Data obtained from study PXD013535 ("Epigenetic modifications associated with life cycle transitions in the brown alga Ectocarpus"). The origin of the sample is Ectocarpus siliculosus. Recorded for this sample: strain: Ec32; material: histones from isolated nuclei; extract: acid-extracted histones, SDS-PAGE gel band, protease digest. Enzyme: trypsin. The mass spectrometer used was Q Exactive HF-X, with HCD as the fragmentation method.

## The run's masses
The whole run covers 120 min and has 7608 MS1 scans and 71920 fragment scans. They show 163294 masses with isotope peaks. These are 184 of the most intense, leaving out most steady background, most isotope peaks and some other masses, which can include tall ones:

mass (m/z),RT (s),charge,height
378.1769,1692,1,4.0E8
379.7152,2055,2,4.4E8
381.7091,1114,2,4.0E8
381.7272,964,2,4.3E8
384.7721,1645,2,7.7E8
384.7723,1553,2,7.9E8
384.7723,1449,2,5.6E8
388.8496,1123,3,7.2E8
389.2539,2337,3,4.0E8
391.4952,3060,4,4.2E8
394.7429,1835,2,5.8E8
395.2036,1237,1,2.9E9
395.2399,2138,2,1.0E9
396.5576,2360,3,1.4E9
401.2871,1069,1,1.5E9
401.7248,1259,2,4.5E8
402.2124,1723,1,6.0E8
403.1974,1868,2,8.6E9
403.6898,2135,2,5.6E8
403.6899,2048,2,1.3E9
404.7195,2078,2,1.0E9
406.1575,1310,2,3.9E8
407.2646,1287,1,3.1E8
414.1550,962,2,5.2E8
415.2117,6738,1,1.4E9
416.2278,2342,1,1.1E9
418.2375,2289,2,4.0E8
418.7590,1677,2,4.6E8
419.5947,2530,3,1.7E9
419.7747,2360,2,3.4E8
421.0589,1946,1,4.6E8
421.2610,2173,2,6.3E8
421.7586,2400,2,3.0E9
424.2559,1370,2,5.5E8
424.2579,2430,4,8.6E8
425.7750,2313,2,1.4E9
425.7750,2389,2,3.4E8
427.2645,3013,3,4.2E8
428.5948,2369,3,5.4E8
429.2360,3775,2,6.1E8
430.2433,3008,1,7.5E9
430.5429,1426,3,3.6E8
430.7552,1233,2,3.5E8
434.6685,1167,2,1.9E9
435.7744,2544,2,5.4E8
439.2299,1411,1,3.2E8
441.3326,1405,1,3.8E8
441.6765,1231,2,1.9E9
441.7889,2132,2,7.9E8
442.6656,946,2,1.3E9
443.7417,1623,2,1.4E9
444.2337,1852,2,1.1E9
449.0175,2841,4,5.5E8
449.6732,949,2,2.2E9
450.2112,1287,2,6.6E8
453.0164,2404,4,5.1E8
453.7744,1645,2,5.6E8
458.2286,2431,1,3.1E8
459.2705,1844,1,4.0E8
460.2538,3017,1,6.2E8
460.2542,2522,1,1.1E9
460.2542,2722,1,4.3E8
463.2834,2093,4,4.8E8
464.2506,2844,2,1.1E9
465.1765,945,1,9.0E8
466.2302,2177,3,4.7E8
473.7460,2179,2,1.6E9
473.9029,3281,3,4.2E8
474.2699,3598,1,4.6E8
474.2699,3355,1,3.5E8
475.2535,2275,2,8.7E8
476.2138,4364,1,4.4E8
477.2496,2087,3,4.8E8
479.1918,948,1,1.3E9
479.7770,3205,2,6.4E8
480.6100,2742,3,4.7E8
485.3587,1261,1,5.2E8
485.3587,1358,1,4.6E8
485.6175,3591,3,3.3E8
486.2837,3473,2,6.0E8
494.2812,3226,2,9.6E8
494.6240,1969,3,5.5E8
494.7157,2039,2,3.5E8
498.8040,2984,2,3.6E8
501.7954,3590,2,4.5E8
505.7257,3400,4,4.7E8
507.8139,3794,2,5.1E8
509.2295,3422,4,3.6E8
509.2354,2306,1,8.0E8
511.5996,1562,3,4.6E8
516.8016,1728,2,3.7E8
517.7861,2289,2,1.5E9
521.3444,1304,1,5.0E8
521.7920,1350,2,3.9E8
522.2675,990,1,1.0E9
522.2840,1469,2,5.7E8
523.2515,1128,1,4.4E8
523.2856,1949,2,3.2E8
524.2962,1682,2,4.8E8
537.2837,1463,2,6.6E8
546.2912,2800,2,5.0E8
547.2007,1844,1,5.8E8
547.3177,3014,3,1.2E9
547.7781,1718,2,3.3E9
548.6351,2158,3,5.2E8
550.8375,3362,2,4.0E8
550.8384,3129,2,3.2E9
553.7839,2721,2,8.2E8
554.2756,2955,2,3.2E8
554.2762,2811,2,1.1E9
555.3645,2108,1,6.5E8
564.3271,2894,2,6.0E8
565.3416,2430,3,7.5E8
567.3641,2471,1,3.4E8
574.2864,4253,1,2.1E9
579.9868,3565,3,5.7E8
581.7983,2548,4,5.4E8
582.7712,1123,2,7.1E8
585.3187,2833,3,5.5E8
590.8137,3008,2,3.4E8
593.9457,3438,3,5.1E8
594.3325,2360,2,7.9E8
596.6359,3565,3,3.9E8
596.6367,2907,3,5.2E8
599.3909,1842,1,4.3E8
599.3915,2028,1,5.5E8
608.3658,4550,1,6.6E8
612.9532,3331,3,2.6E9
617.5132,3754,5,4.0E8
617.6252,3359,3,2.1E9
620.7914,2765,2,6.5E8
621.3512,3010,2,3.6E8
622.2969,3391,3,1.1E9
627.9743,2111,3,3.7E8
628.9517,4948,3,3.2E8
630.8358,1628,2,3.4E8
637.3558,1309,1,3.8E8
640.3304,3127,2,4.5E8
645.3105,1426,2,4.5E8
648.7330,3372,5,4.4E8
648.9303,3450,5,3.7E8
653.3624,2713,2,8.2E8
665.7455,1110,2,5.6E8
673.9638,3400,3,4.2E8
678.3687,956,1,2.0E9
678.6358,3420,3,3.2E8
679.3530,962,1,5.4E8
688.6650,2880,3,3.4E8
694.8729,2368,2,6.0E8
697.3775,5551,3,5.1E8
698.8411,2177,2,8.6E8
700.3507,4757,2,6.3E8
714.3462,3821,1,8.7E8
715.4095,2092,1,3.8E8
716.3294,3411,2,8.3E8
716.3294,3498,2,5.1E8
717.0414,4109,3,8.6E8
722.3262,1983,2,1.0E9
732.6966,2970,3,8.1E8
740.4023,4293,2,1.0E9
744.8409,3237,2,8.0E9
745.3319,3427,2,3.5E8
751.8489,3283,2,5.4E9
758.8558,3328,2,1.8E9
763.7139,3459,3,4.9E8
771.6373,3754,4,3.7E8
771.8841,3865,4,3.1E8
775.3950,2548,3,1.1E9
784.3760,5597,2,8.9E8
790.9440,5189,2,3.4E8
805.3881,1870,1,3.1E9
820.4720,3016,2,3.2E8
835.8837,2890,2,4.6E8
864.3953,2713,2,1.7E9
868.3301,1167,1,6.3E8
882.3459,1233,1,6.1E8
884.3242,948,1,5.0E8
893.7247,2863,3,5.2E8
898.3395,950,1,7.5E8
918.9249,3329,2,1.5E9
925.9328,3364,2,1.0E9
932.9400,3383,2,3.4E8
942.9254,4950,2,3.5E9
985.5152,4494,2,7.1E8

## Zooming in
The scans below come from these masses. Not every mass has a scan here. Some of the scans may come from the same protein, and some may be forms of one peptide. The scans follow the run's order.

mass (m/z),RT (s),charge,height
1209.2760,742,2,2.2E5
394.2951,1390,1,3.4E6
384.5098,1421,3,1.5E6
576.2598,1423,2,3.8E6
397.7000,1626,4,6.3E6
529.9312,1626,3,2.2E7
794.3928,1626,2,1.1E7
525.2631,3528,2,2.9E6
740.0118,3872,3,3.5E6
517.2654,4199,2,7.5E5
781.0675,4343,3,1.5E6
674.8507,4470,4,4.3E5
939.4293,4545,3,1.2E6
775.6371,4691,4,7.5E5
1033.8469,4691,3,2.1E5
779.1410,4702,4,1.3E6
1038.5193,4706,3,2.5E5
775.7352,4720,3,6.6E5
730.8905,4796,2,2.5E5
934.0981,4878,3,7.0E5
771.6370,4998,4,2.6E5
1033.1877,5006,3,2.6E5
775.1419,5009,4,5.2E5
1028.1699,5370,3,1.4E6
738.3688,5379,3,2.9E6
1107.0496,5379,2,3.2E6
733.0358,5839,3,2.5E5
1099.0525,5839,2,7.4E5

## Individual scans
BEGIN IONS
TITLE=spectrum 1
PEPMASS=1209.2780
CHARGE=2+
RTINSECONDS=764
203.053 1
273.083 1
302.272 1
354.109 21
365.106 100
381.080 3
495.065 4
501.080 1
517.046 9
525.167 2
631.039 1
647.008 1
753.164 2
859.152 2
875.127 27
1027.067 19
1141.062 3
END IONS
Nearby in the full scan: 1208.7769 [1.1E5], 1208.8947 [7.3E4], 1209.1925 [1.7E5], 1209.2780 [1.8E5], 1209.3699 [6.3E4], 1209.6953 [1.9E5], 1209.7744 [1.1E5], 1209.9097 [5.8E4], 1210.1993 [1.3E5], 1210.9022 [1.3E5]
What it could be: no confident match

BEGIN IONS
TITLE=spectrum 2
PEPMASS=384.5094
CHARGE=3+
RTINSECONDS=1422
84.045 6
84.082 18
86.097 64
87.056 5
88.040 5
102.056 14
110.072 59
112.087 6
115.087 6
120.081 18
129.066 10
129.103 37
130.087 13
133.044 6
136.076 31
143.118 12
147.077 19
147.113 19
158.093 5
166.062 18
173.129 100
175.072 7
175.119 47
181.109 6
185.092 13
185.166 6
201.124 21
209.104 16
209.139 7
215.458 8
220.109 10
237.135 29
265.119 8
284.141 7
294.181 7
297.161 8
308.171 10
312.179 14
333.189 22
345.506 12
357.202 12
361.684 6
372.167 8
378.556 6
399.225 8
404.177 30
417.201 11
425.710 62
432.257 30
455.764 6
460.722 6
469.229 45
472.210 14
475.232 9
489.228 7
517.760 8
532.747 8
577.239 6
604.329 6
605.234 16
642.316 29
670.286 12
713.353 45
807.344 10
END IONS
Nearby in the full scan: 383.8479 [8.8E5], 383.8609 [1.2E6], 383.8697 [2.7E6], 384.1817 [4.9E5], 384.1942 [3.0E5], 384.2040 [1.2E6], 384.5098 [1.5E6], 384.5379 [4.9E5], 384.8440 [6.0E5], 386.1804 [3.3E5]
What it could be:
1. SSGIHDC[Carbamidomethyl]TFK (confidence 0.95)
Peak annotations: {"immonium K-NH3": 84.082, "immonium L/I": 86.097, "immonium D": 88.040, "immonium H": 110.072, "immonium F": 120.081, "y1-H2O": 129.103, "y1-NH3": 130.087, "immonium C(cam)": 133.044, "a2": 147.077, "y1": 147.113, "b2": 175.072, "y2": 294.181, "GIH internal": 308.171, "y6++": 404.177, "y7++": 460.722, "y8++": 489.228, "y9++": 532.747, "y5": 670.286, "y6": 807.344}

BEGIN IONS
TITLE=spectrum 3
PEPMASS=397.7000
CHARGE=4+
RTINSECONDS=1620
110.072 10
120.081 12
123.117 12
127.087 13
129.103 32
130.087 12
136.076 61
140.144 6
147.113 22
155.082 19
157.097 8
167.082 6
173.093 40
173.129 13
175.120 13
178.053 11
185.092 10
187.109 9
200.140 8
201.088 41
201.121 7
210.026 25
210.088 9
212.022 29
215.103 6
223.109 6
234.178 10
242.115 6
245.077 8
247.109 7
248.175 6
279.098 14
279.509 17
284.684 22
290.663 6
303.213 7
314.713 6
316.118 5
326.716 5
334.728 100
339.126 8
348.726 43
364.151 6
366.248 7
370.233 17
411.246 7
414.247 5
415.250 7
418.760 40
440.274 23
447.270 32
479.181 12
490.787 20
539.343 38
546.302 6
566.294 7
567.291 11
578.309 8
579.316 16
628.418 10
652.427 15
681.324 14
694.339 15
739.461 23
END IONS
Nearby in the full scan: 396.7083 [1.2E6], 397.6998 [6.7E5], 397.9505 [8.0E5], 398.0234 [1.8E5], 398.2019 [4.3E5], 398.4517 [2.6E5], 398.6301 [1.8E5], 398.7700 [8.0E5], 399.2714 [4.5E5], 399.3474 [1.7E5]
What it could be:
1. AEYDESGPSIVHRK (confidence 0.99)
Peak annotations: {"immonium H": 110.072, "GP-CO internal": 127.087, "y1-H2O": 129.103, "y1-NH3": 130.087, "immonium Y": 136.076, "y1": 147.113, "GP internal": 155.082, "PS-CO internal": 157.097, "PS-H2O internal": 167.082, "a2": 173.093, "PS internal": 185.092, "b2": 201.088, "SGP internal": 242.115, "DE internal": 245.077, "YD internal": 279.098, "y7+++": 279.509, "y2": 303.213, "y5++": 326.716, "b3": 364.151, "y6++": 370.233, "y7++": 418.760, "y3": 440.274, "y8++": 447.270, "b4": 479.181, "y9++": 490.787, "y4": 539.343, "y10-H2O++": 546.302, "y5": 652.427, "y6": 739.461}

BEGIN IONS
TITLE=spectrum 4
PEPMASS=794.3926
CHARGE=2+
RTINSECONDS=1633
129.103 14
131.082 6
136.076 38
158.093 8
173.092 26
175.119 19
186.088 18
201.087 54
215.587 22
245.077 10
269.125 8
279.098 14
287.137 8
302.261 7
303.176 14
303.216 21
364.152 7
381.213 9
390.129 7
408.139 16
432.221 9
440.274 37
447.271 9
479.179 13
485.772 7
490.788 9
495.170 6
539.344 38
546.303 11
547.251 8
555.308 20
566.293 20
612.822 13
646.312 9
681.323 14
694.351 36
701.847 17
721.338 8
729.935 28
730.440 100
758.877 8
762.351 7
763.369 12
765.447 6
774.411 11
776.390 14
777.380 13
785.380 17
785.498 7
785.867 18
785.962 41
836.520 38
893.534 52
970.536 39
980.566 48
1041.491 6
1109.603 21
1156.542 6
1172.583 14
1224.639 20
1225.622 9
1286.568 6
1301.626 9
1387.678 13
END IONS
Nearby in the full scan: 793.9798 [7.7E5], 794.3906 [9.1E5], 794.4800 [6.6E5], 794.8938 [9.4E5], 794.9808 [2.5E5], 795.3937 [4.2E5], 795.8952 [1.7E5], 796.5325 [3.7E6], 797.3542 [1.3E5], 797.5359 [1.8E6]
Same neutral mass as scan 3, at another charge and at about the same time. Recurring here: that scan's b2, b3, b4, y2, y3, y4, y8++ and y9++.
What it could be:
1. AEYDESGPSIVHRK (confidence 0.99)
Peak annotations: {"y1-H2O": 129.103, "immonium Y": 136.076, "a2": 173.092, "b2": 201.087, "DE internal": 245.077, "YD internal": 279.098, "y2": 303.216, "b3": 364.152, "EYD-H2O internal": 390.129, "EYD internal": 408.139, "y3": 440.274, "y8++": 447.271, "b4": 479.179, "y9++": 490.788, "YDES internal": 495.170, "y4": 539.344, "y10-H2O++": 546.303, "y10++": 555.308, "y11++": 612.822, "y12++": 694.351, "b13++": 721.338, "y13++": 758.877, "y7": 836.520, "y8": 893.534, "y9": 980.566, "y10": 1109.603, "y11": 1224.639}

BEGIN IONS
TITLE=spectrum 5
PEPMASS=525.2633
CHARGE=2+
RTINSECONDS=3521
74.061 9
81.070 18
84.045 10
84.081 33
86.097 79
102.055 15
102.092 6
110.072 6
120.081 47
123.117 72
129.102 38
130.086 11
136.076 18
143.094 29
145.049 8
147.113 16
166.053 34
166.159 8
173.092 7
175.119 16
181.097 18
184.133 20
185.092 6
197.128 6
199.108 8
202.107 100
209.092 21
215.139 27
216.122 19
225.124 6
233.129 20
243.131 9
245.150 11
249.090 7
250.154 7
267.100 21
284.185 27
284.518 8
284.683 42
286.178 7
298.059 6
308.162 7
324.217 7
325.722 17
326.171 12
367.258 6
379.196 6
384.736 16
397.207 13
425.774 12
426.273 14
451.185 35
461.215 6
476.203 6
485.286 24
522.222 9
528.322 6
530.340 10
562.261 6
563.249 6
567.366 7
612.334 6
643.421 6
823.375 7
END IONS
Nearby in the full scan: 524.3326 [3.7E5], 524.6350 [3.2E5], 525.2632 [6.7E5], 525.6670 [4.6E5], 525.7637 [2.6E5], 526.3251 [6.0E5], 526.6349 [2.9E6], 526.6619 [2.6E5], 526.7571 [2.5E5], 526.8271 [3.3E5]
What it could be:
1. ELTALAPSTM[Oxidation] (confidence 0.99)
Peak annotations: {"immonium T": 74.061, "immonium E-H2O": 84.045, "immonium L/I": 86.097, "a1": 102.055, "y1": 166.053, "a2": 215.139, "b2-H2O": 225.124, "b2": 243.131, "y2-H2O": 249.090, "y2": 267.100, "LTA internal": 286.178, "b3-H2O": 326.171, "b4-H2O": 397.207, "y4": 451.185, "y5": 522.222}

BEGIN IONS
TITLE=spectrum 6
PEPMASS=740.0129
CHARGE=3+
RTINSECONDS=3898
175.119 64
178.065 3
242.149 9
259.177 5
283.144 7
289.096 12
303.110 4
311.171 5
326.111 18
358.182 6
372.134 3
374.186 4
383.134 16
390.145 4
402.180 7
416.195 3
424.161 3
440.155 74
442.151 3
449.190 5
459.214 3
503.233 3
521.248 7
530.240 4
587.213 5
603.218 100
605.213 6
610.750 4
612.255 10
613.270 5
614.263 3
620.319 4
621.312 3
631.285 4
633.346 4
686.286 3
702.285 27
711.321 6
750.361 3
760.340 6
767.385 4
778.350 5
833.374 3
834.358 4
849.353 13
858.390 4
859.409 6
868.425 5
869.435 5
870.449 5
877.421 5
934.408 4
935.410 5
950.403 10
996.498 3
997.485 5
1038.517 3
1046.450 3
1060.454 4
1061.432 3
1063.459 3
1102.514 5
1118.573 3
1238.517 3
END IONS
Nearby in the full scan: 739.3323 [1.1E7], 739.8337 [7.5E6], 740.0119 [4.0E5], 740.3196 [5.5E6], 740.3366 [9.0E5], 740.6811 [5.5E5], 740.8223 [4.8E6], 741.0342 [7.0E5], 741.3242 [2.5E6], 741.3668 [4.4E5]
What it could be: no peptide assigned

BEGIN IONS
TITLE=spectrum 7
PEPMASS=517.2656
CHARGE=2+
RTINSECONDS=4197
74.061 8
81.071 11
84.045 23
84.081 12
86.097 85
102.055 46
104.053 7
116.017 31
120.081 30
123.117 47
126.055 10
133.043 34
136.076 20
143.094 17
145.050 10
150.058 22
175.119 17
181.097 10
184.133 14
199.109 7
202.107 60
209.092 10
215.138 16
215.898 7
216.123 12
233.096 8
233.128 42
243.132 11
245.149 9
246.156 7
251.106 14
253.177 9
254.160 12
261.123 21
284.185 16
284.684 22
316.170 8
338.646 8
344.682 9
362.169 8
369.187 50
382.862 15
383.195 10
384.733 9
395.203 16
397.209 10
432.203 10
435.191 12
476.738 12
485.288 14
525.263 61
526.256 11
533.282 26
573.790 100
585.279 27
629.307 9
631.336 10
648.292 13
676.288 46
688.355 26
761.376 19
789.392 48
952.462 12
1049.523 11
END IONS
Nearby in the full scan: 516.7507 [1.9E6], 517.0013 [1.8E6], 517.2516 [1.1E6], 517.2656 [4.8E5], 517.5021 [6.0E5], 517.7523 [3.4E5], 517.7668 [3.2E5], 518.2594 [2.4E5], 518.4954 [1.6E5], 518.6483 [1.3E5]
Compared with scan 5, the neutral mass is about 16.00 Da lighter. Shared peaks include that scan's b2. Moved by the same mass: scan 5's y1 to 150.058, y2 to 251.106, y4 to 435.191.
What it could be:
1. ELTALAPSTM (confidence 0.60)
Peak annotations: {"immonium T": 74.061, "immonium E-H2O": 84.045, "immonium L/I": 86.097, "a1": 102.055, "immonium M": 104.053, "y1": 150.058, "a2": 215.138, "y2-H2O": 233.096, "b2": 243.132, "y2": 251.106, "b4-H2O": 397.209, "y4": 435.191}

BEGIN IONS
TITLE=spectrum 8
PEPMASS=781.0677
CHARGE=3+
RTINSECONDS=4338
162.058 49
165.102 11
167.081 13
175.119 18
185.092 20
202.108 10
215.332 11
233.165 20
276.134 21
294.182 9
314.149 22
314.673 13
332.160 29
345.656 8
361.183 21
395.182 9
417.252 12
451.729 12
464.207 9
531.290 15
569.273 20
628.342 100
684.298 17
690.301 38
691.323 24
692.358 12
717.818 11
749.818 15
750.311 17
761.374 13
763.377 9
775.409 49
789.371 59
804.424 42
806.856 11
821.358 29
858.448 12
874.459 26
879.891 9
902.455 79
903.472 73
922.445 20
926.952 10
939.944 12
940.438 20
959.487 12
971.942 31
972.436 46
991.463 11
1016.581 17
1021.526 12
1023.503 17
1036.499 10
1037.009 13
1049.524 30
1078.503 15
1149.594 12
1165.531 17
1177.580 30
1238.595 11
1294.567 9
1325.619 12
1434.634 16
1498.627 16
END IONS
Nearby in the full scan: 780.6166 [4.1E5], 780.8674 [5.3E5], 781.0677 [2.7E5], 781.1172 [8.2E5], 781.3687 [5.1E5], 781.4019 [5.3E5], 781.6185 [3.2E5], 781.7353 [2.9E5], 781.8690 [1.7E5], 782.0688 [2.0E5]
What it could be:
1. KDLYGNIVLSGGTTM[Oxidation]FPGIGER (confidence 0.99)
Peak annotations: {"y1": 175.119, "y6++": 314.673, "y3": 361.183, "y5": 531.290, "y6": 628.342, "y7": 775.409, "b7": 804.424, "y8-CH4SO": 858.448, "y18-H2O++": 902.455, "y8": 922.445, "b9": 1016.581, "y9": 1023.503, "y20++": 1049.524, "y12": 1238.595, "y13": 1325.619}

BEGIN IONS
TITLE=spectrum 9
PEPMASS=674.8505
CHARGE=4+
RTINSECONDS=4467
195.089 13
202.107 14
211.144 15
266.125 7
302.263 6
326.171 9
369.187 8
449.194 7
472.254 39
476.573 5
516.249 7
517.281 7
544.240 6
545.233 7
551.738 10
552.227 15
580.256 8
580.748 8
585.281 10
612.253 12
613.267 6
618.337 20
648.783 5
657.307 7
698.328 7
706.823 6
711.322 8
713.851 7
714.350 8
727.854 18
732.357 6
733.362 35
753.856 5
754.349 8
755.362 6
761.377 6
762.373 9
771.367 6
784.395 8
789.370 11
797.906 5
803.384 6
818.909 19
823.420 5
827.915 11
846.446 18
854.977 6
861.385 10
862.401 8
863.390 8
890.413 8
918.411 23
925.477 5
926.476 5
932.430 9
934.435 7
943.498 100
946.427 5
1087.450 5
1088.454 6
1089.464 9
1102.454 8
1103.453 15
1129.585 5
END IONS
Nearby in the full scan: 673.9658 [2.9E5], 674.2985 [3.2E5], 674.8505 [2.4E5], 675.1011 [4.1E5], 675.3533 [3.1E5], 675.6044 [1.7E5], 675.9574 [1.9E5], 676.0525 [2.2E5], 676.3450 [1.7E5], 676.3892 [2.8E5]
What it could be:
1. GHATSDRKDEFPLISVPLDTWVGR (confidence 0.90)
Peak annotations: {"b2": 195.089, "PL internal": 211.144, "b3": 266.125, "PLD internal": 326.171, "y8++": 472.254, "LDTW internal": 516.249, "y4": 517.281, "y5": 618.337, "b13++": 727.854, "y6": 733.362, "b14++": 784.395, "b15-H2O++": 818.909, "b15++": 827.915, "y7": 846.446, "y8-H2O": 925.477, "y8-NH3": 926.476, "y8": 943.498, "y10": 1129.585}

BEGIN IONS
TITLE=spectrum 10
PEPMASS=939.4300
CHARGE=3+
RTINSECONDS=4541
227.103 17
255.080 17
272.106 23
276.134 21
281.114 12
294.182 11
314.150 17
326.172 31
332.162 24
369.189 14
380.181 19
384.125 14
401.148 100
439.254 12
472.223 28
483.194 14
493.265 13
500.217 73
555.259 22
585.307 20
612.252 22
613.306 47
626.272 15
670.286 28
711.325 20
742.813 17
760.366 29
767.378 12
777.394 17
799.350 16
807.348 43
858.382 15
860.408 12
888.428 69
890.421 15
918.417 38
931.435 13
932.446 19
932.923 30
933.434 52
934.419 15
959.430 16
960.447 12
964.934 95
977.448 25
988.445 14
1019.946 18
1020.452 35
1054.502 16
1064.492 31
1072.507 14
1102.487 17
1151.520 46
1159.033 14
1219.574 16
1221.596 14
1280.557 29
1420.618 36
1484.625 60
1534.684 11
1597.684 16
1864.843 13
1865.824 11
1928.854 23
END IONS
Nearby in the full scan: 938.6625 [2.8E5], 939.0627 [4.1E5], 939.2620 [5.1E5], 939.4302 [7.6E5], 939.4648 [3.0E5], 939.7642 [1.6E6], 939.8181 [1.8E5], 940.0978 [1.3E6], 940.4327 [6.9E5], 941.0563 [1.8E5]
Compared with scan 2, the neutral mass is about 1664.76 Da heavier. The peaks in common include scan 2's y2, y5 and y6.
What it could be:
1. C[Propionamide]PEVLFQPSFIGM[Oxidation]ESSGIHDC[Carbamidomethyl]TFK (confidence 0.75)
Peak annotations: {"PE internal": 227.103, "b2": 272.106, "FQ internal": 276.134, "y2": 294.182, "PSF-H2O internal": 314.150, "PEV internal": 326.172, "PSF internal": 332.162, "b3": 401.148, "PEVL internal": 439.254, "a4": 472.223, "b4": 500.217, "y4": 555.259, "a5": 585.307, "b5": 613.306, "y5": 670.286, "y13++": 742.813, "b6": 760.366, "y14++": 799.350, "y6": 807.348, "b7": 888.428, "y17-CH4SO++": 932.923, "p-H2O+++": 933.434, "y8-H2O": 959.430, "y17++": 964.934, "y8": 977.448, "y18-H2O++": 1019.946, "y18-NH3++": 1020.452, "b9-H2O": 1054.502, "y9": 1064.492, "b9": 1072.507, "y19++": 1102.487, "y10": 1151.520, "y20++": 1159.033, "b10": 1219.574, "y11": 1280.557, "y13-CH4SO": 1420.618, "y13": 1484.625, "y14": 1597.684, "y17-CH4SO": 1864.843, "y17": 1928.854}

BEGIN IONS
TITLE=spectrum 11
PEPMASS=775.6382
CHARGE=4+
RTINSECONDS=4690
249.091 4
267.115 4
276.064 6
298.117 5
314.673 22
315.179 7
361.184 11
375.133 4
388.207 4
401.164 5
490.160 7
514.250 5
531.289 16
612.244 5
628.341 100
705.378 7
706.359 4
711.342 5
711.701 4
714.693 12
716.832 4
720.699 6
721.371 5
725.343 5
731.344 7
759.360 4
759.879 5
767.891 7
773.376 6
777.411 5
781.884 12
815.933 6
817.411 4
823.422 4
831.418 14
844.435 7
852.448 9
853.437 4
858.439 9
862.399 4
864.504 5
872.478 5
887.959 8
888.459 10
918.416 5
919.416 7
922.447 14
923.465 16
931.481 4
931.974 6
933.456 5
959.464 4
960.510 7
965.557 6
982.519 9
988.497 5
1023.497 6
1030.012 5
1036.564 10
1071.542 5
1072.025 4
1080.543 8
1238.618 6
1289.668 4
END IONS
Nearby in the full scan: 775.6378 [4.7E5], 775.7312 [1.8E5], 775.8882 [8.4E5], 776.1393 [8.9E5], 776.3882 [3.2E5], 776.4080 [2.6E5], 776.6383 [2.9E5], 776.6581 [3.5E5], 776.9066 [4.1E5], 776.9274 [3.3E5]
Against scan 8, this peptide measures about 758.34 Da heavier. Shared peaks include that scan's y3, y5, y6, y6++, y8 and y9.
What it could be:
1. C[Carbamidomethyl]DVDIRKDLYGNIVLSGGTTM[Oxidation]FPGIGER (confidence 0.99)
Peak annotations: {"TM[Oxidation] internal": 249.091, "b2": 276.064, "y6++": 314.673, "y3": 361.184, "b3": 375.133, "y7++": 388.207, "b4": 490.160, "y5": 531.289, "y6": 628.341, "y14-NH3++": 711.342, "b12-NH3++": 716.832, "b12++": 725.343, "b13-NH3++": 773.376, "b13++": 781.884, "y16-NH3++": 817.411, "b14++": 831.418, "b15++": 887.959, "b15++ iso1": 888.459, "y8": 922.447, "b16++": 931.481, "b18++": 988.497, "y9": 1023.497, "b19-H2O++": 1030.012, "b20-H2O++": 1080.543}
Further peaks fit a co-eluting peptide: AVDDILAFSAGETIK, charge 2, m/z 775.41; its peaks: b4 401.164, b5 514.250, y7 705.378, y8 852.448, y10 1036.564

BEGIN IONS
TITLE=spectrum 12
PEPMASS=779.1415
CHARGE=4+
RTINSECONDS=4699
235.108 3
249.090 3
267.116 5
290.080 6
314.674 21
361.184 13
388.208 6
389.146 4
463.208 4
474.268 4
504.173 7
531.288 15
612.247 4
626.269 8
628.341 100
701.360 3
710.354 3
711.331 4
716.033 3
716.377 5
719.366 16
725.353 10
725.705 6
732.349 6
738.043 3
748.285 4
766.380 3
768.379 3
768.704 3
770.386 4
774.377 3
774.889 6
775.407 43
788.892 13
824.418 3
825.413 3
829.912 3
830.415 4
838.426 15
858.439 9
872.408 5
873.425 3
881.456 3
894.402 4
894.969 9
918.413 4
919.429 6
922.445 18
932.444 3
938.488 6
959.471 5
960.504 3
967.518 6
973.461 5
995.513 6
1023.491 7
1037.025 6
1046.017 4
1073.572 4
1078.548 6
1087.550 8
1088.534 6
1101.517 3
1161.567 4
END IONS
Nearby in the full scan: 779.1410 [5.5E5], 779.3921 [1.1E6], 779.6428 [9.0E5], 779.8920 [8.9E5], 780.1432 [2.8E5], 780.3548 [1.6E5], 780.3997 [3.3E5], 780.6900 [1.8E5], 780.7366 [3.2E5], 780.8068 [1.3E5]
What it could be:
1. C[Carbamidomethyl]DVDIR[Methyl]KDLYGNIVLSGGTTM[Oxidation]FPGIGER (confidence 0.35)
2. C[Carbamidomethyl]DVDIRK[Methyl]DLYGNIVLSGGTTM[Oxidation]FPGIGER (confidence 0.30)
3. C[Carbamidomethyl]D[Methyl]VDIRKDLYGNIVLSGGTTM[Oxidation]FPGIGER (confidence 0.20)
Same sequence; the site is what is uncertain.
Peak annotations (best match): {"TM[Oxidation] internal": 249.090, "y6++": 314.674, "y3": 361.184, "y7++": 388.208, "y4": 474.268, "y5": 531.288, "y6": 628.341, "b12++": 732.349, "p-NH3++++": 774.889, "y7": 775.407, "b13++": 788.892, "b14-NH3++": 829.912, "b14-NH3++ iso1": 830.415, "b14++": 838.426, "b15++": 894.969, "y8": 922.445, "b16++": 938.488, "b18++": 995.513, "y9": 1023.491, "b19-H2O++": 1037.025, "b20-H2O++": 1087.550, "b21-NH3++": 1161.567}

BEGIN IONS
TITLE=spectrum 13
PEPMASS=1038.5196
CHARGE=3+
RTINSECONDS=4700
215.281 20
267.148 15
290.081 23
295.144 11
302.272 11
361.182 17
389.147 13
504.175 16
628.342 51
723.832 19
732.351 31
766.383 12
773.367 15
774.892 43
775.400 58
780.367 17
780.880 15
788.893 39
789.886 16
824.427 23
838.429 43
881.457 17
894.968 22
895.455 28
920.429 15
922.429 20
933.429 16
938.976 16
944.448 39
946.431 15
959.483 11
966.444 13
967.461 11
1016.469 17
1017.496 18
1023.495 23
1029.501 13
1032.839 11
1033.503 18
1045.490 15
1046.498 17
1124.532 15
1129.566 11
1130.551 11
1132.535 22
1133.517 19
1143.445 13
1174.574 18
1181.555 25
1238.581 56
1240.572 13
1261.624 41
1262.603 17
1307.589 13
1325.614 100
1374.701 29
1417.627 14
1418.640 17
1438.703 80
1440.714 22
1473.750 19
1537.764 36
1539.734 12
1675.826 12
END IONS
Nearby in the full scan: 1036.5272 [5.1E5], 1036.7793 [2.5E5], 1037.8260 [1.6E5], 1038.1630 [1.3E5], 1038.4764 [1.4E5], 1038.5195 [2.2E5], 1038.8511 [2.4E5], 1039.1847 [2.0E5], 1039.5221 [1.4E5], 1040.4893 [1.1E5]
Compared with scan 11, the neutral mass is about 14.01 Da heavier. Shared peaks include scan 11's y3, y6, y8 and y9. Shifted by that mass, divided by the ion's charge: scan 11's b2 to 290.081, b3 to 389.147, b4 to 504.175, b12++ to 732.351, b13++ to 788.893.
What it could be:
1. C[Carbamidomethyl]D[Methyl]VDIRKDLYGNIVLSGGTTM[Oxidation]FPGIGER (confidence 0.85)
2. C[Carbamidomethyl]DVDIR[Methyl]KDLYGNIVLSGGTTM[Oxidation]FPGIGER (confidence 0.10)
Same sequence; the site is what is uncertain.
Peak annotations (best match): {"b2": 290.081, "y3": 361.182, "b3": 389.147, "b4": 504.175, "y6": 628.342, "b12-NH3++": 723.832, "b12++": 732.351, "b6": 773.367, "y7": 775.400, "b13-NH3++": 780.367, "b13++": 788.893, "b14++": 838.429, "b15++": 894.968, "y8": 922.429, "b8": 1016.469, "y9": 1023.495, "p-NH3+++": 1032.839, "y10": 1124.532, "b9": 1129.566, "y11": 1181.555, "y12": 1238.581, "y13-H2O": 1307.589, "y13": 1325.614, "y14-CH4SO": 1374.701, "y14": 1438.703, "y15": 1537.764, "b14": 1675.826}

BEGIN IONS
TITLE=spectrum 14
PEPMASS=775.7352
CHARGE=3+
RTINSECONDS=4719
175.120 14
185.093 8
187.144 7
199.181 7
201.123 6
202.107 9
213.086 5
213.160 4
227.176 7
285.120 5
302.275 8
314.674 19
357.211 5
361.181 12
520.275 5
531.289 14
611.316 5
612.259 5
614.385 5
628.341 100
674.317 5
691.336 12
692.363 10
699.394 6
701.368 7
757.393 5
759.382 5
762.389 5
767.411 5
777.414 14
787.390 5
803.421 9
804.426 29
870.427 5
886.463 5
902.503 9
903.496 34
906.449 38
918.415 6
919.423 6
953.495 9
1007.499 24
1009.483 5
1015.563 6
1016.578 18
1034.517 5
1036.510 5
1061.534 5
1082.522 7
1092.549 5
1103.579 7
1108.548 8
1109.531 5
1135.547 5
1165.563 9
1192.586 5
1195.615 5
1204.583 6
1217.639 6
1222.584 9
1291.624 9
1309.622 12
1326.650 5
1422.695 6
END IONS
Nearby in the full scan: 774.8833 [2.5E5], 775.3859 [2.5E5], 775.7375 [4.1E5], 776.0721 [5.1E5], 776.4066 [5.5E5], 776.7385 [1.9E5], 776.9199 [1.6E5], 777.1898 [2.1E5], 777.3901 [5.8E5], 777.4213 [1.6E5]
Relative to scan 8, the neutral mass is about 16.00 Da lighter. Shared peaks include that scan's b7, b9, y1, y3, y5, y6 and y6++. Moved by the same mass: that scan's y8 to 906.449, y9 to 1007.499, y12 to 1222.584, y13 to 1309.622.
What it could be:
1. KDLYGNIVLSGGTTMFPGIGER (confidence 0.98)
Peak annotations: {"y1": 175.120, "LS internal": 201.123, "IV internal": 213.160, "y6++": 314.674, "b3": 357.211, "y3": 361.181, "b4": 520.275, "y5": 531.289, "y6-NH3": 611.316, "y6": 628.341, "b6-NH3": 674.317, "b6": 691.336, "b14-H2O++": 701.368, "y7-H2O": 757.393, "b7-NH3": 787.390, "b7": 804.426, "b8-NH3": 886.463, "b8": 903.496, "y8": 906.449, "y9": 1007.499, "b9": 1016.578, "y10": 1108.548, "y11": 1165.563, "y12-H2O": 1204.583, "b12": 1217.639, "y12": 1222.584, "y13-H2O": 1291.624, "y13": 1309.622, "y14": 1422.695}

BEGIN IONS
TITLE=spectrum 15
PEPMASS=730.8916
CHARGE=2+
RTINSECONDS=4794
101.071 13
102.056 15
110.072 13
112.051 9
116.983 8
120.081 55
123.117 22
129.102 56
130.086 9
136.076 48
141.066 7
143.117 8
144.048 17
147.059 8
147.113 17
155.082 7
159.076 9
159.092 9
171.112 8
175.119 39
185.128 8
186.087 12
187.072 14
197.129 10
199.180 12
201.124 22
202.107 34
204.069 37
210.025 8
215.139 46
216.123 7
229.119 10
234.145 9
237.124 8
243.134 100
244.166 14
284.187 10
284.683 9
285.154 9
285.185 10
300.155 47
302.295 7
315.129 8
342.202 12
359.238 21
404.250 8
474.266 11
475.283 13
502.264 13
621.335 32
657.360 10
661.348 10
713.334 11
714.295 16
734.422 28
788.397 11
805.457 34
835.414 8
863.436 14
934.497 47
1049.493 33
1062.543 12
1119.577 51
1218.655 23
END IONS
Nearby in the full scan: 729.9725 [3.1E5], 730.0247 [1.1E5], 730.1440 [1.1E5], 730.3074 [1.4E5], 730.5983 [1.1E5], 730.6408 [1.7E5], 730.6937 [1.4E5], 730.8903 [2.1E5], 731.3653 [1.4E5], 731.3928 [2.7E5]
What it could be:
1. LEVGQEALFDALR (confidence 0.99)
Peak annotations: {"immonium Q": 101.071, "immonium E": 102.056, "immonium F": 120.081, "DA-CO internal": 159.076, "y1": 175.119, "AL internal": 185.128, "GQ internal": 186.087, "DA internal": 187.072, "EV-CO internal": 201.124, "a2": 215.139, "EV internal": 229.119, "b2": 243.134, "VGQ internal": 285.154, "DAL internal": 300.155, "GQE internal": 315.129, "b3": 342.202, "y3": 359.238, "y4": 474.266, "y5": 621.335, "y6": 734.422, "y7": 805.457, "y8": 934.497, "y10": 1119.577, "y11": 1218.655}

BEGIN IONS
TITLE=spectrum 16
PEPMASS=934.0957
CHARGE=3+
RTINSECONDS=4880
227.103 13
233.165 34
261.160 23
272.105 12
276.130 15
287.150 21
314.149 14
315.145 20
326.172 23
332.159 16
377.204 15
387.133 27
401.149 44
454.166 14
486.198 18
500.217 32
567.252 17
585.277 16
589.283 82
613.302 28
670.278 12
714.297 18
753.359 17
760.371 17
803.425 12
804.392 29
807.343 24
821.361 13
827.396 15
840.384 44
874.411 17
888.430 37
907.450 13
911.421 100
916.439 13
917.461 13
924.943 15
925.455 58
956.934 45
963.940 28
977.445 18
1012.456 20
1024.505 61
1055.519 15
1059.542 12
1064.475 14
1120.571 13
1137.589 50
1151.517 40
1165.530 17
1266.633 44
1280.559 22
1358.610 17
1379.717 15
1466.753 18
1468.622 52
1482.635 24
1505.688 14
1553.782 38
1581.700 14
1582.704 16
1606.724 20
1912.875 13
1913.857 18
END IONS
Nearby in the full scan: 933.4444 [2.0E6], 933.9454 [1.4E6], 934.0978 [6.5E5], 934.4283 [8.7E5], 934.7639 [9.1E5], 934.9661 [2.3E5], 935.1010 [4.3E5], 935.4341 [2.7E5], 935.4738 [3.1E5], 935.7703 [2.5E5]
What it could be:
1. C[Propionamide]PEVLFQPSFIGMESSGIHDC[Carbamidomethyl]TFK (confidence 0.75)
Peak annotations: {"b2": 272.105, "PSF-H2O internal": 314.149, "PEV internal": 326.172, "PSF internal": 332.159, "b3": 401.149, "b4": 500.217, "y10-H2O++": 567.252, "b5": 613.302, "y5": 670.278, "b6": 760.371, "y6": 807.343, "b7": 888.430, "y17++": 956.934, "y8": 977.445, "y18-NH3++": 1012.456, "y9": 1064.475, "y10": 1151.517, "y11": 1280.559, "y13": 1468.622, "y14": 1581.700, "y14 iso1": 1582.704, "y17": 1912.875}

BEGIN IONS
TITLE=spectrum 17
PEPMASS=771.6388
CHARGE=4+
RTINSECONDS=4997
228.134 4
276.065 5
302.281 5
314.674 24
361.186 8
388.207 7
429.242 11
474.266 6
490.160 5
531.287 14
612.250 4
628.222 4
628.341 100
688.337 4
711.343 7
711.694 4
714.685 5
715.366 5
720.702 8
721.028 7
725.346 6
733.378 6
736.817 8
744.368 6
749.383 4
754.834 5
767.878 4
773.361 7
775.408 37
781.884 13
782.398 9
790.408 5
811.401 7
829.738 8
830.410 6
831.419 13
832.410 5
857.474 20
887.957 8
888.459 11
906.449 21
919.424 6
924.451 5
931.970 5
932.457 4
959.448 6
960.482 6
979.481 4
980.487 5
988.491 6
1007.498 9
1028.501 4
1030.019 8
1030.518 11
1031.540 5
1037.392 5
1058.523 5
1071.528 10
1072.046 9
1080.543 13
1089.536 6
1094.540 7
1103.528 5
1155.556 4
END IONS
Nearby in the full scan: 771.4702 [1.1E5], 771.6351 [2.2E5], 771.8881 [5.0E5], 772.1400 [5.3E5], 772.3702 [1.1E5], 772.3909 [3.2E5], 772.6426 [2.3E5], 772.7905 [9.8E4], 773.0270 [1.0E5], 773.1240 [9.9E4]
Compared with scan 11, the neutral mass is about 16.00 Da lighter. The peaks in common include that scan's b14++, b15++, b18++, y3, y5, y6, y6++ and y7++. Moved by the same mass: that scan's y8 to 906.449, y9 to 1007.498.
What it could be:
1. C[Carbamidomethyl]DVDIRKDLYGNIVLSGGTTMFPGIGER (confidence 0.99)
Peak annotations: {"NI internal": 228.134, "b2": 276.065, "y6++": 314.674, "y3": 361.186, "y7++": 388.207, "y4": 474.266, "b4": 490.160, "y5": 531.287, "y6": 628.341, "b12++": 725.346, "y7": 775.408, "b13++": 781.884, "b14++": 831.419, "b15++": 887.957, "b15++ iso1": 888.459, "y8": 906.449, "b18++": 988.491, "y9": 1007.498, "b19-H2O++": 1030.019, "b19-H2O++ iso1": 1030.518, "b20-H2O++": 1080.543, "b20++": 1089.536}

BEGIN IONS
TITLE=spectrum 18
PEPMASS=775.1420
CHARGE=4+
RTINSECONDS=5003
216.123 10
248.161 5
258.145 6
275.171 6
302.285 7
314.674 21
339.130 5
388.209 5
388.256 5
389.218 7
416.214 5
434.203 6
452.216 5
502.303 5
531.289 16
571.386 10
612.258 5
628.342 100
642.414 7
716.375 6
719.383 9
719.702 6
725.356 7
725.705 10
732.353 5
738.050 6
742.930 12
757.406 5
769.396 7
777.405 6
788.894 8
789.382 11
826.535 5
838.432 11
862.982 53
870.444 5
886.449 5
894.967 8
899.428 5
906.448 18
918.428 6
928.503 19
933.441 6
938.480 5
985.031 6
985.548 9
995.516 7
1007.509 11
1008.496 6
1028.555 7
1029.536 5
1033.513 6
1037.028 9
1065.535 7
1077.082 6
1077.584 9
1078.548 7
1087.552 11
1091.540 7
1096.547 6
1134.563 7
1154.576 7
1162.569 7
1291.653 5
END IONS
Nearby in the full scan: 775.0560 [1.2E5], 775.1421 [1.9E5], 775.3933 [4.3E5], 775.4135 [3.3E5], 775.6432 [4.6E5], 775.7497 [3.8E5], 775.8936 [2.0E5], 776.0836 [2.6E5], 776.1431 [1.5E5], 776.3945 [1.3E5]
Compared with scan 17, the neutral mass is about 14.01 Da heavier. The peaks in common include that scan's y5, y6, y6++, y7++, y8 and y9. Moved by the same mass, divided by the ion's charge: that scan's b12++ to 732.353, b13++ to 788.894, b14++ to 838.432, b15++ to 894.967, b18++ to 995.516.
What it could be:
1. C[Carbamidomethyl]DVDIR[Methyl]KDLYGNIVLSGGTTMFPGIGER (confidence 0.50)
2. C[Carbamidomethyl]DVDIRK[Methyl]DLYGNIVLSGGTTMFPGIGER (confidence 0.40)
Same sequence; the site is what is uncertain.
Peak annotations (best match): {"LSG internal": 258.145, "y6++": 314.674, "y7++": 388.209, "y5": 531.289, "y6": 628.342, "b12++": 732.353, "y7-H2O": 757.406, "b13++": 788.894, "b14++": 838.432, "b15-NH3++": 886.449, "b15++": 894.967, "y8": 906.448, "b16++": 938.480, "b18++": 995.516, "y9": 1007.509, "b19-H2O++": 1037.028, "b20-H2O++": 1087.552, "y10-NH3": 1091.540, "b20++": 1096.547, "y22-NH3++": 1154.576}

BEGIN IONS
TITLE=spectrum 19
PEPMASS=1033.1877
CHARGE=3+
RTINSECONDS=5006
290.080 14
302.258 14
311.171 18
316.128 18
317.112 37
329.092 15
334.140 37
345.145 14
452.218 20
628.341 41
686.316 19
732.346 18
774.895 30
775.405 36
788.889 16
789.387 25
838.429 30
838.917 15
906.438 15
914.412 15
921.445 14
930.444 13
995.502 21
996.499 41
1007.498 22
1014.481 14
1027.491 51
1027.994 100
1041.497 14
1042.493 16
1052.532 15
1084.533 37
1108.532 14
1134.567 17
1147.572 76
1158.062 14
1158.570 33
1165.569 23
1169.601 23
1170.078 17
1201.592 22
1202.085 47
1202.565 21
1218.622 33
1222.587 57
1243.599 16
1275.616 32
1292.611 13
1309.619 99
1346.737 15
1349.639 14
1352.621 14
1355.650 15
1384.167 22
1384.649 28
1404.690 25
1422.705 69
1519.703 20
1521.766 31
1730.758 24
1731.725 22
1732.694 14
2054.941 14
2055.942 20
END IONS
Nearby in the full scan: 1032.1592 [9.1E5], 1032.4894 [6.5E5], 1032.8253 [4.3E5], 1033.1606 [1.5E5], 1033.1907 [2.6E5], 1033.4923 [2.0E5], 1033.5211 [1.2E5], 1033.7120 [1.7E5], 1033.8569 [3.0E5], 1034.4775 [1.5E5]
Relative to scan 17, this peptide measures about 14.02 Da heavier. The peaks in common include scan 17's y6, y7, y8 and y9. Moved by the same mass, divided by the ion's charge: scan 17's b12++ to 732.346, b13++ to 788.889, b14++ to 838.429, b18++ to 995.502.
What it could be:
1. C[Carbamidomethyl]DVDIR[Methyl]KDLYGNIVLSGGTTMFPGIGER (confidence 0.50)
2. C[Carbamidomethyl]DVDIRK[Methyl]DLYGNIVLSGGTTMFPGIGER (confidence 0.40)
Same sequence; the site is what is uncertain.
Peak annotations (best match): {"TTM internal": 334.140, "y6": 628.341, "b12++": 732.346, "y7": 775.405, "b13++": 788.889, "b13++ iso1": 789.387, "b14++": 838.429, "y8": 906.438, "b18++": 995.502, "y9": 1007.498, "p-NH3+++": 1027.491, "y10": 1108.532, "y11-H2O": 1147.572, "y11": 1165.569, "y12": 1222.587, "b10-NH3": 1275.616, "b10": 1292.611, "y13": 1309.619, "b11": 1349.639, "y14-H2O": 1404.690, "y14": 1422.705, "y15": 1521.766}

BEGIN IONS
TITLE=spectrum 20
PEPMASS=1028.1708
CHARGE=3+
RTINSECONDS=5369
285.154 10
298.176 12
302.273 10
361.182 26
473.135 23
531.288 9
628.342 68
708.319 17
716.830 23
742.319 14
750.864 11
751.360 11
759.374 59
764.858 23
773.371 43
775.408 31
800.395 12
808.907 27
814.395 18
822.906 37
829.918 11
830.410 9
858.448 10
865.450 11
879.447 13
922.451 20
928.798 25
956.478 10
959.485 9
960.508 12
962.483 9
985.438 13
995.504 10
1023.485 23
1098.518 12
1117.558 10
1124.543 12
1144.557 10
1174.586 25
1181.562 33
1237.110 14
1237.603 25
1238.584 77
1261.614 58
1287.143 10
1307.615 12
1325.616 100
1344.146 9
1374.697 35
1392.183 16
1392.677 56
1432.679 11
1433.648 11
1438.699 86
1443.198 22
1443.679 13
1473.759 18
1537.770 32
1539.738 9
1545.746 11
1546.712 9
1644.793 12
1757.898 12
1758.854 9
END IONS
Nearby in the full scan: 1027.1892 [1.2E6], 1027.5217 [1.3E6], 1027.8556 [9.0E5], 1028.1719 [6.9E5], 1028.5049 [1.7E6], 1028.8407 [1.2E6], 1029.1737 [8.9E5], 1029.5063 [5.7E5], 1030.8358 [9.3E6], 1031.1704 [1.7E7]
Compared with scan 11, the neutral mass is about 17.03 Da lighter. The peaks in common include scan 11's y3, y5, y6, y8 and y9. Moved by the same mass, divided by the ion's charge: scan 11's b4 to 473.135, b12++ to 716.830, b13++ to 773.371, b14++ to 822.906, b15++ to 879.447.
What it could be:
1. C[Pyro-carbamidomethyl]DVDIRKDLYGNIVLSGGTTM[Oxidation]FPGIGER (confidence 0.70)
Peak annotations: {"GNI internal": 285.154, "y3": 361.182, "b4": 473.135, "y5": 531.288, "y6": 628.342, "b12-NH3++": 708.319, "b12++": 716.830, "b6": 742.319, "b13-NH3++": 764.858, "b13++": 773.371, "y7": 775.408, "b14-NH3++": 814.395, "b14++": 822.906, "y8-CH4SO": 858.448, "b15++": 879.447, "y8": 922.451, "b8": 985.438, "y9": 1023.485, "b9": 1098.518, "y11-CH4SO": 1117.558, "y10": 1124.543, "y12-CH4SO": 1174.586, "y11": 1181.562, "y12": 1238.584, "y13-CH4SO": 1261.614, "y13-H2O": 1307.615, "y13": 1325.616, "y14-CH4SO": 1374.697, "y14": 1438.699, "y15": 1537.770, "b13": 1545.746, "b14": 1644.793, "b15": 1757.898}

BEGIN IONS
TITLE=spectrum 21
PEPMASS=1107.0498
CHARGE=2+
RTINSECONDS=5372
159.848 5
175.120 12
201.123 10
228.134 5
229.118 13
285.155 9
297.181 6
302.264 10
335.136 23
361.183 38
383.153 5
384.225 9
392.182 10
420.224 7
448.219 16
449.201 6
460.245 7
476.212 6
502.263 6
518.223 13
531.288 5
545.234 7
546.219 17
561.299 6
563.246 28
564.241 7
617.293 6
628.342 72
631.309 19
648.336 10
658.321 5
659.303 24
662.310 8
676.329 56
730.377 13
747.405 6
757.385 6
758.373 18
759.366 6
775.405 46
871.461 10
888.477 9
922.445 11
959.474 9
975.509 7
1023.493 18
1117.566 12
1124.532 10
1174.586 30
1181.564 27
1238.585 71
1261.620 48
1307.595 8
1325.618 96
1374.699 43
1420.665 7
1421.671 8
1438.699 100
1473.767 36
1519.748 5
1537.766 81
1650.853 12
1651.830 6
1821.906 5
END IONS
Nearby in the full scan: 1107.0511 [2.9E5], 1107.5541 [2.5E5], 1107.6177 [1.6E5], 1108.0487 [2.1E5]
Against scan 8, this peptide measures about 128.10 Da lighter. Recurring here: scan 8's y1, y3, y5, y6, y8, y9, y12 and y13. Shifted by that mass: scan 8's b7 to 676.329 (b6 here), b9 to 888.477 (b8 here).
What it could be:
1. DLYGNIVLSGGTTM[Oxidation]FPGIGER (confidence 0.99)
Peak annotations: {"y1": 175.120, "a2": 201.123, "NI internal": 228.134, "b2": 229.118, "GNI internal": 285.155, "YGN internal": 335.136, "y3": 361.183, "GNIV internal": 384.225, "b3": 392.182, "LYGN internal": 448.219, "b4": 449.201, "y5": 531.288, "b5-H2O": 545.234, "b5-NH3": 546.219, "b5": 563.246, "y6": 628.342, "a6": 648.336, "b6-H2O": 658.321, "b6-NH3": 659.303, "b6": 676.329, "a7": 747.405, "b7-H2O": 757.385, "b7-NH3": 758.373, "b7": 775.405, "b8-NH3": 871.461, "b8": 888.477, "y8": 922.445, "b9": 975.509, "y9": 1023.493, "y11-CH4SO": 1117.566, "y10": 1124.532, "y12-CH4SO": 1174.586, "y11": 1181.564, "y12": 1238.585, "y13-CH4SO": 1261.620, "y13-H2O": 1307.595, "y13": 1325.618, "y14-CH4SO": 1374.699, "b14-NH3": 1421.671, "b14": 1438.699, "y15-CH4SO": 1473.767, "y15-H2O": 1519.748, "y15": 1537.766, "y16": 1650.853, "y18": 1821.906}

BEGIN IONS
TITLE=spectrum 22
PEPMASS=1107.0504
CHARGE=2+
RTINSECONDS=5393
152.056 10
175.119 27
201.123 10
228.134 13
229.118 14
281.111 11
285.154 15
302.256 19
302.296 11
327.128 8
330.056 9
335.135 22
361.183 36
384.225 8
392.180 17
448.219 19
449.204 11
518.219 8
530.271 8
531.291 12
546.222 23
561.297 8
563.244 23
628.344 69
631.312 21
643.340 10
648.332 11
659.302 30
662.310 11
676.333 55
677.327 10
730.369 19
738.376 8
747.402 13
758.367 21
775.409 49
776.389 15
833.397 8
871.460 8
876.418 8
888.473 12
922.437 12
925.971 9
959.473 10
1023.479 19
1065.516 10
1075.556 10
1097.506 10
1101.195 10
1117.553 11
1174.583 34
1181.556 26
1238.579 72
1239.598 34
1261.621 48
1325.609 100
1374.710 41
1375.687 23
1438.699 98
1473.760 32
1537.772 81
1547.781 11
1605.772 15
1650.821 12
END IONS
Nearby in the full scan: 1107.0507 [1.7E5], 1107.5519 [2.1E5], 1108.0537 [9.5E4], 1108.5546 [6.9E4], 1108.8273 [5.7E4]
The same precursor as scan 21 and at about the same time. The peaks in common include that scan's y6, y8, y9, y11, y12, y13, y15 and y16.
What it could be:
1. DLYGNIVLSGGTTM[Oxidation]FPGIGER (confidence 0.99)
Peak annotations: {"y1": 175.119, "a2": 201.123, "NI internal": 228.134, "b2": 229.118, "GNI internal": 285.154, "YGN internal": 335.135, "y3": 361.183, "GNIV internal": 384.225, "b3": 392.180, "LYGN internal": 448.219, "b4": 449.204, "y5": 531.291, "b5-NH3": 546.222, "b5": 563.244, "y6": 628.344, "a6": 648.332, "b6-NH3": 659.302, "b6": 676.333, "a7": 747.402, "b7-NH3": 758.367, "b7": 775.409, "b8-NH3": 871.460, "b8": 888.473, "y8": 922.437, "y9": 1023.479, "y12-CH4SO": 1174.583, "y11": 1181.556, "y12": 1238.579, "y13-CH4SO": 1261.621, "y13": 1325.609, "b14": 1438.699, "y15-CH4SO": 1473.760, "y15": 1537.772, "y16": 1650.821}

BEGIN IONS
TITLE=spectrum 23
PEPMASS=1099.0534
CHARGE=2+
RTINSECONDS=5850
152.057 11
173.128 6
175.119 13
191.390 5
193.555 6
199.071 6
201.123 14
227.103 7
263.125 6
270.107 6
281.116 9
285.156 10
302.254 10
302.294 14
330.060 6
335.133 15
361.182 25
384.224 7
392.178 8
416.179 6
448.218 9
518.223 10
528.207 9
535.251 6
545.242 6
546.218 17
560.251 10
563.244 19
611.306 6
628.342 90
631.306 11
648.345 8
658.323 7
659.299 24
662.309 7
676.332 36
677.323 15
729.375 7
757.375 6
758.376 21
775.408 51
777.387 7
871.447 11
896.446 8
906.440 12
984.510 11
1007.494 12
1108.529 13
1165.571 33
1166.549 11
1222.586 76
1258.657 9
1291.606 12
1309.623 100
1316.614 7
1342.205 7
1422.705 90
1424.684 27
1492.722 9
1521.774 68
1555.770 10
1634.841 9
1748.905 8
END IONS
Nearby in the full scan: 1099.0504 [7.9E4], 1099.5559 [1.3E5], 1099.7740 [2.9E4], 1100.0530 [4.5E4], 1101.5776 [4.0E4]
Against scan 21, this peptide measures about 15.99 Da lighter. Shared peaks include that scan's b3, b5, b6, b7, y1, y3 and y6. Moved by the same mass: that scan's b14 to 1422.705, y8 to 906.440, y9 to 1007.494, y10 to 1108.529, y11 to 1165.571.
What it could be:
1. DLYGNIVLSGGTTMFPGIGER (confidence 0.99)
Peak annotations: {"y1": 175.119, "a2": 201.123, "GNI internal": 285.156, "YGN internal": 335.133, "y3": 361.182, "GNIV internal": 384.224, "b3": 392.178, "LYGN internal": 448.218, "a5": 535.251, "b5-H2O": 545.242, "b5-NH3": 546.218, "b5": 563.244, "y6-NH3": 611.306, "y6": 628.342, "b6-H2O": 658.323, "b6-NH3": 659.299, "b6": 676.332, "b7-H2O": 757.375, "b7-NH3": 758.376, "b7": 775.408, "b8-NH3": 871.447, "y8": 906.440, "y9": 1007.494, "y10": 1108.529, "y11": 1165.571, "y12": 1222.586, "y13-H2O": 1291.606, "y13": 1309.623, "b14": 1422.705, "y15": 1521.774, "y16": 1634.841, "y17": 1748.905}

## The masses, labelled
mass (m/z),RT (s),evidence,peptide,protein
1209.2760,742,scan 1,no label,-
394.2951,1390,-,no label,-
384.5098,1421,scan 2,SSGIHDC[Carbamidomethyl]TFK,ACT1
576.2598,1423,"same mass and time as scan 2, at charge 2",SSGIHDC[Carbamidomethyl]TFK,ACT1
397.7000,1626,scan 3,AEYDESGPSIVHRK,ACT1
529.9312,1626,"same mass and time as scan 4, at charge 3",AEYDESGPSIVHRK,ACT1
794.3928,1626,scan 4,AEYDESGPSIVHRK,ACT1
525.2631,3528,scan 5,ELTALAPSTM[Oxidation],ACT1
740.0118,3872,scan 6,no label,-
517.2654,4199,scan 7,ELTALAPSTM (uncertain),"ACT1, if the peptide is right"
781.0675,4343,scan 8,KDLYGNIVLSGGTTM[Oxidation]FPGIGER,ACT1
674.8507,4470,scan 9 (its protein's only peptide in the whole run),GHATSDRKDEFPLISVPLDTWVGR,Uncharacterized protein (D8LBE8) (rests on one peptide)
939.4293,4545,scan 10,C[Propionamide]PEVLFQPSFIGM[Oxidation]ESSGIHDC[Carbamidomethyl]TFK (uncertain),"ACT1, if the peptide is right"
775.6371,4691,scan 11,C[Carbamidomethyl]DVDIRKDLYGNIVLSGGTTM[Oxidation]FPGIGER,ACT1
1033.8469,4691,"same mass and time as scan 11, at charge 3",C[Carbamidomethyl]DVDIRKDLYGNIVLSGGTTM[Oxidation]FPGIGER,ACT1
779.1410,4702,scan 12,C[Carbamidomethyl]DVDIR[Methyl]KDLYGNIVLSGGTTM[Oxidation]FPGIGER (site uncertain),ACT1
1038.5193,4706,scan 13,C[Carbamidomethyl]D[Methyl]VDIRKDLYGNIVLSGGTTM[Oxidation]FPGIGER (site uncertain),ACT1
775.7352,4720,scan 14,KDLYGNIVLSGGTTMFPGIGER,ACT1
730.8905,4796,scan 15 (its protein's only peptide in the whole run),LEVGQEALFDALR,Uncharacterized protein (D8LNV3) (rests on one peptide)
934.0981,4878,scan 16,C[Propionamide]PEVLFQPSFIGMESSGIHDC[Carbamidomethyl]TFK (uncertain),"ACT1, if the peptide is right"
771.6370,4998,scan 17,C[Carbamidomethyl]DVDIRKDLYGNIVLSGGTTMFPGIGER,ACT1
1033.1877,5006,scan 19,C[Carbamidomethyl]DVDIR[Methyl]KDLYGNIVLSGGTTMFPGIGER (site uncertain),ACT1
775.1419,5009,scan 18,C[Carbamidomethyl]DVDIR[Methyl]KDLYGNIVLSGGTTMFPGIGER (site uncertain),ACT1
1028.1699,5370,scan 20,C[Pyro-carbamidomethyl]DVDIRKDLYGNIVLSGGTTM[Oxidation]FPGIGER (uncertain),"ACT1, if the peptide is right"
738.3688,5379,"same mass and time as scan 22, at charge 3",DLYGNIVLSGGTTM[Oxidation]FPGIGER,ACT1
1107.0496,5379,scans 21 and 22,DLYGNIVLSGGTTM[Oxidation]FPGIGER,ACT1
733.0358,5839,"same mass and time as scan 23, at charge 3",DLYGNIVLSGGTTMFPGIGER,ACT1
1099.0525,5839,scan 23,DLYGNIVLSGGTTMFPGIGER,ACT1

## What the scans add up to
- Scans 2, 3, 4, 5, 8, 11, 12, 13, 14, 17, 18, 19, 21, 22 and 23: 6 peptides of Actin (ACT1, D7FQK6). These scans cover residues 272-281, 286-313, 317-326 and 361-374 of its 376 residues. Scans 7, 10, 16 and 20 may belong here too.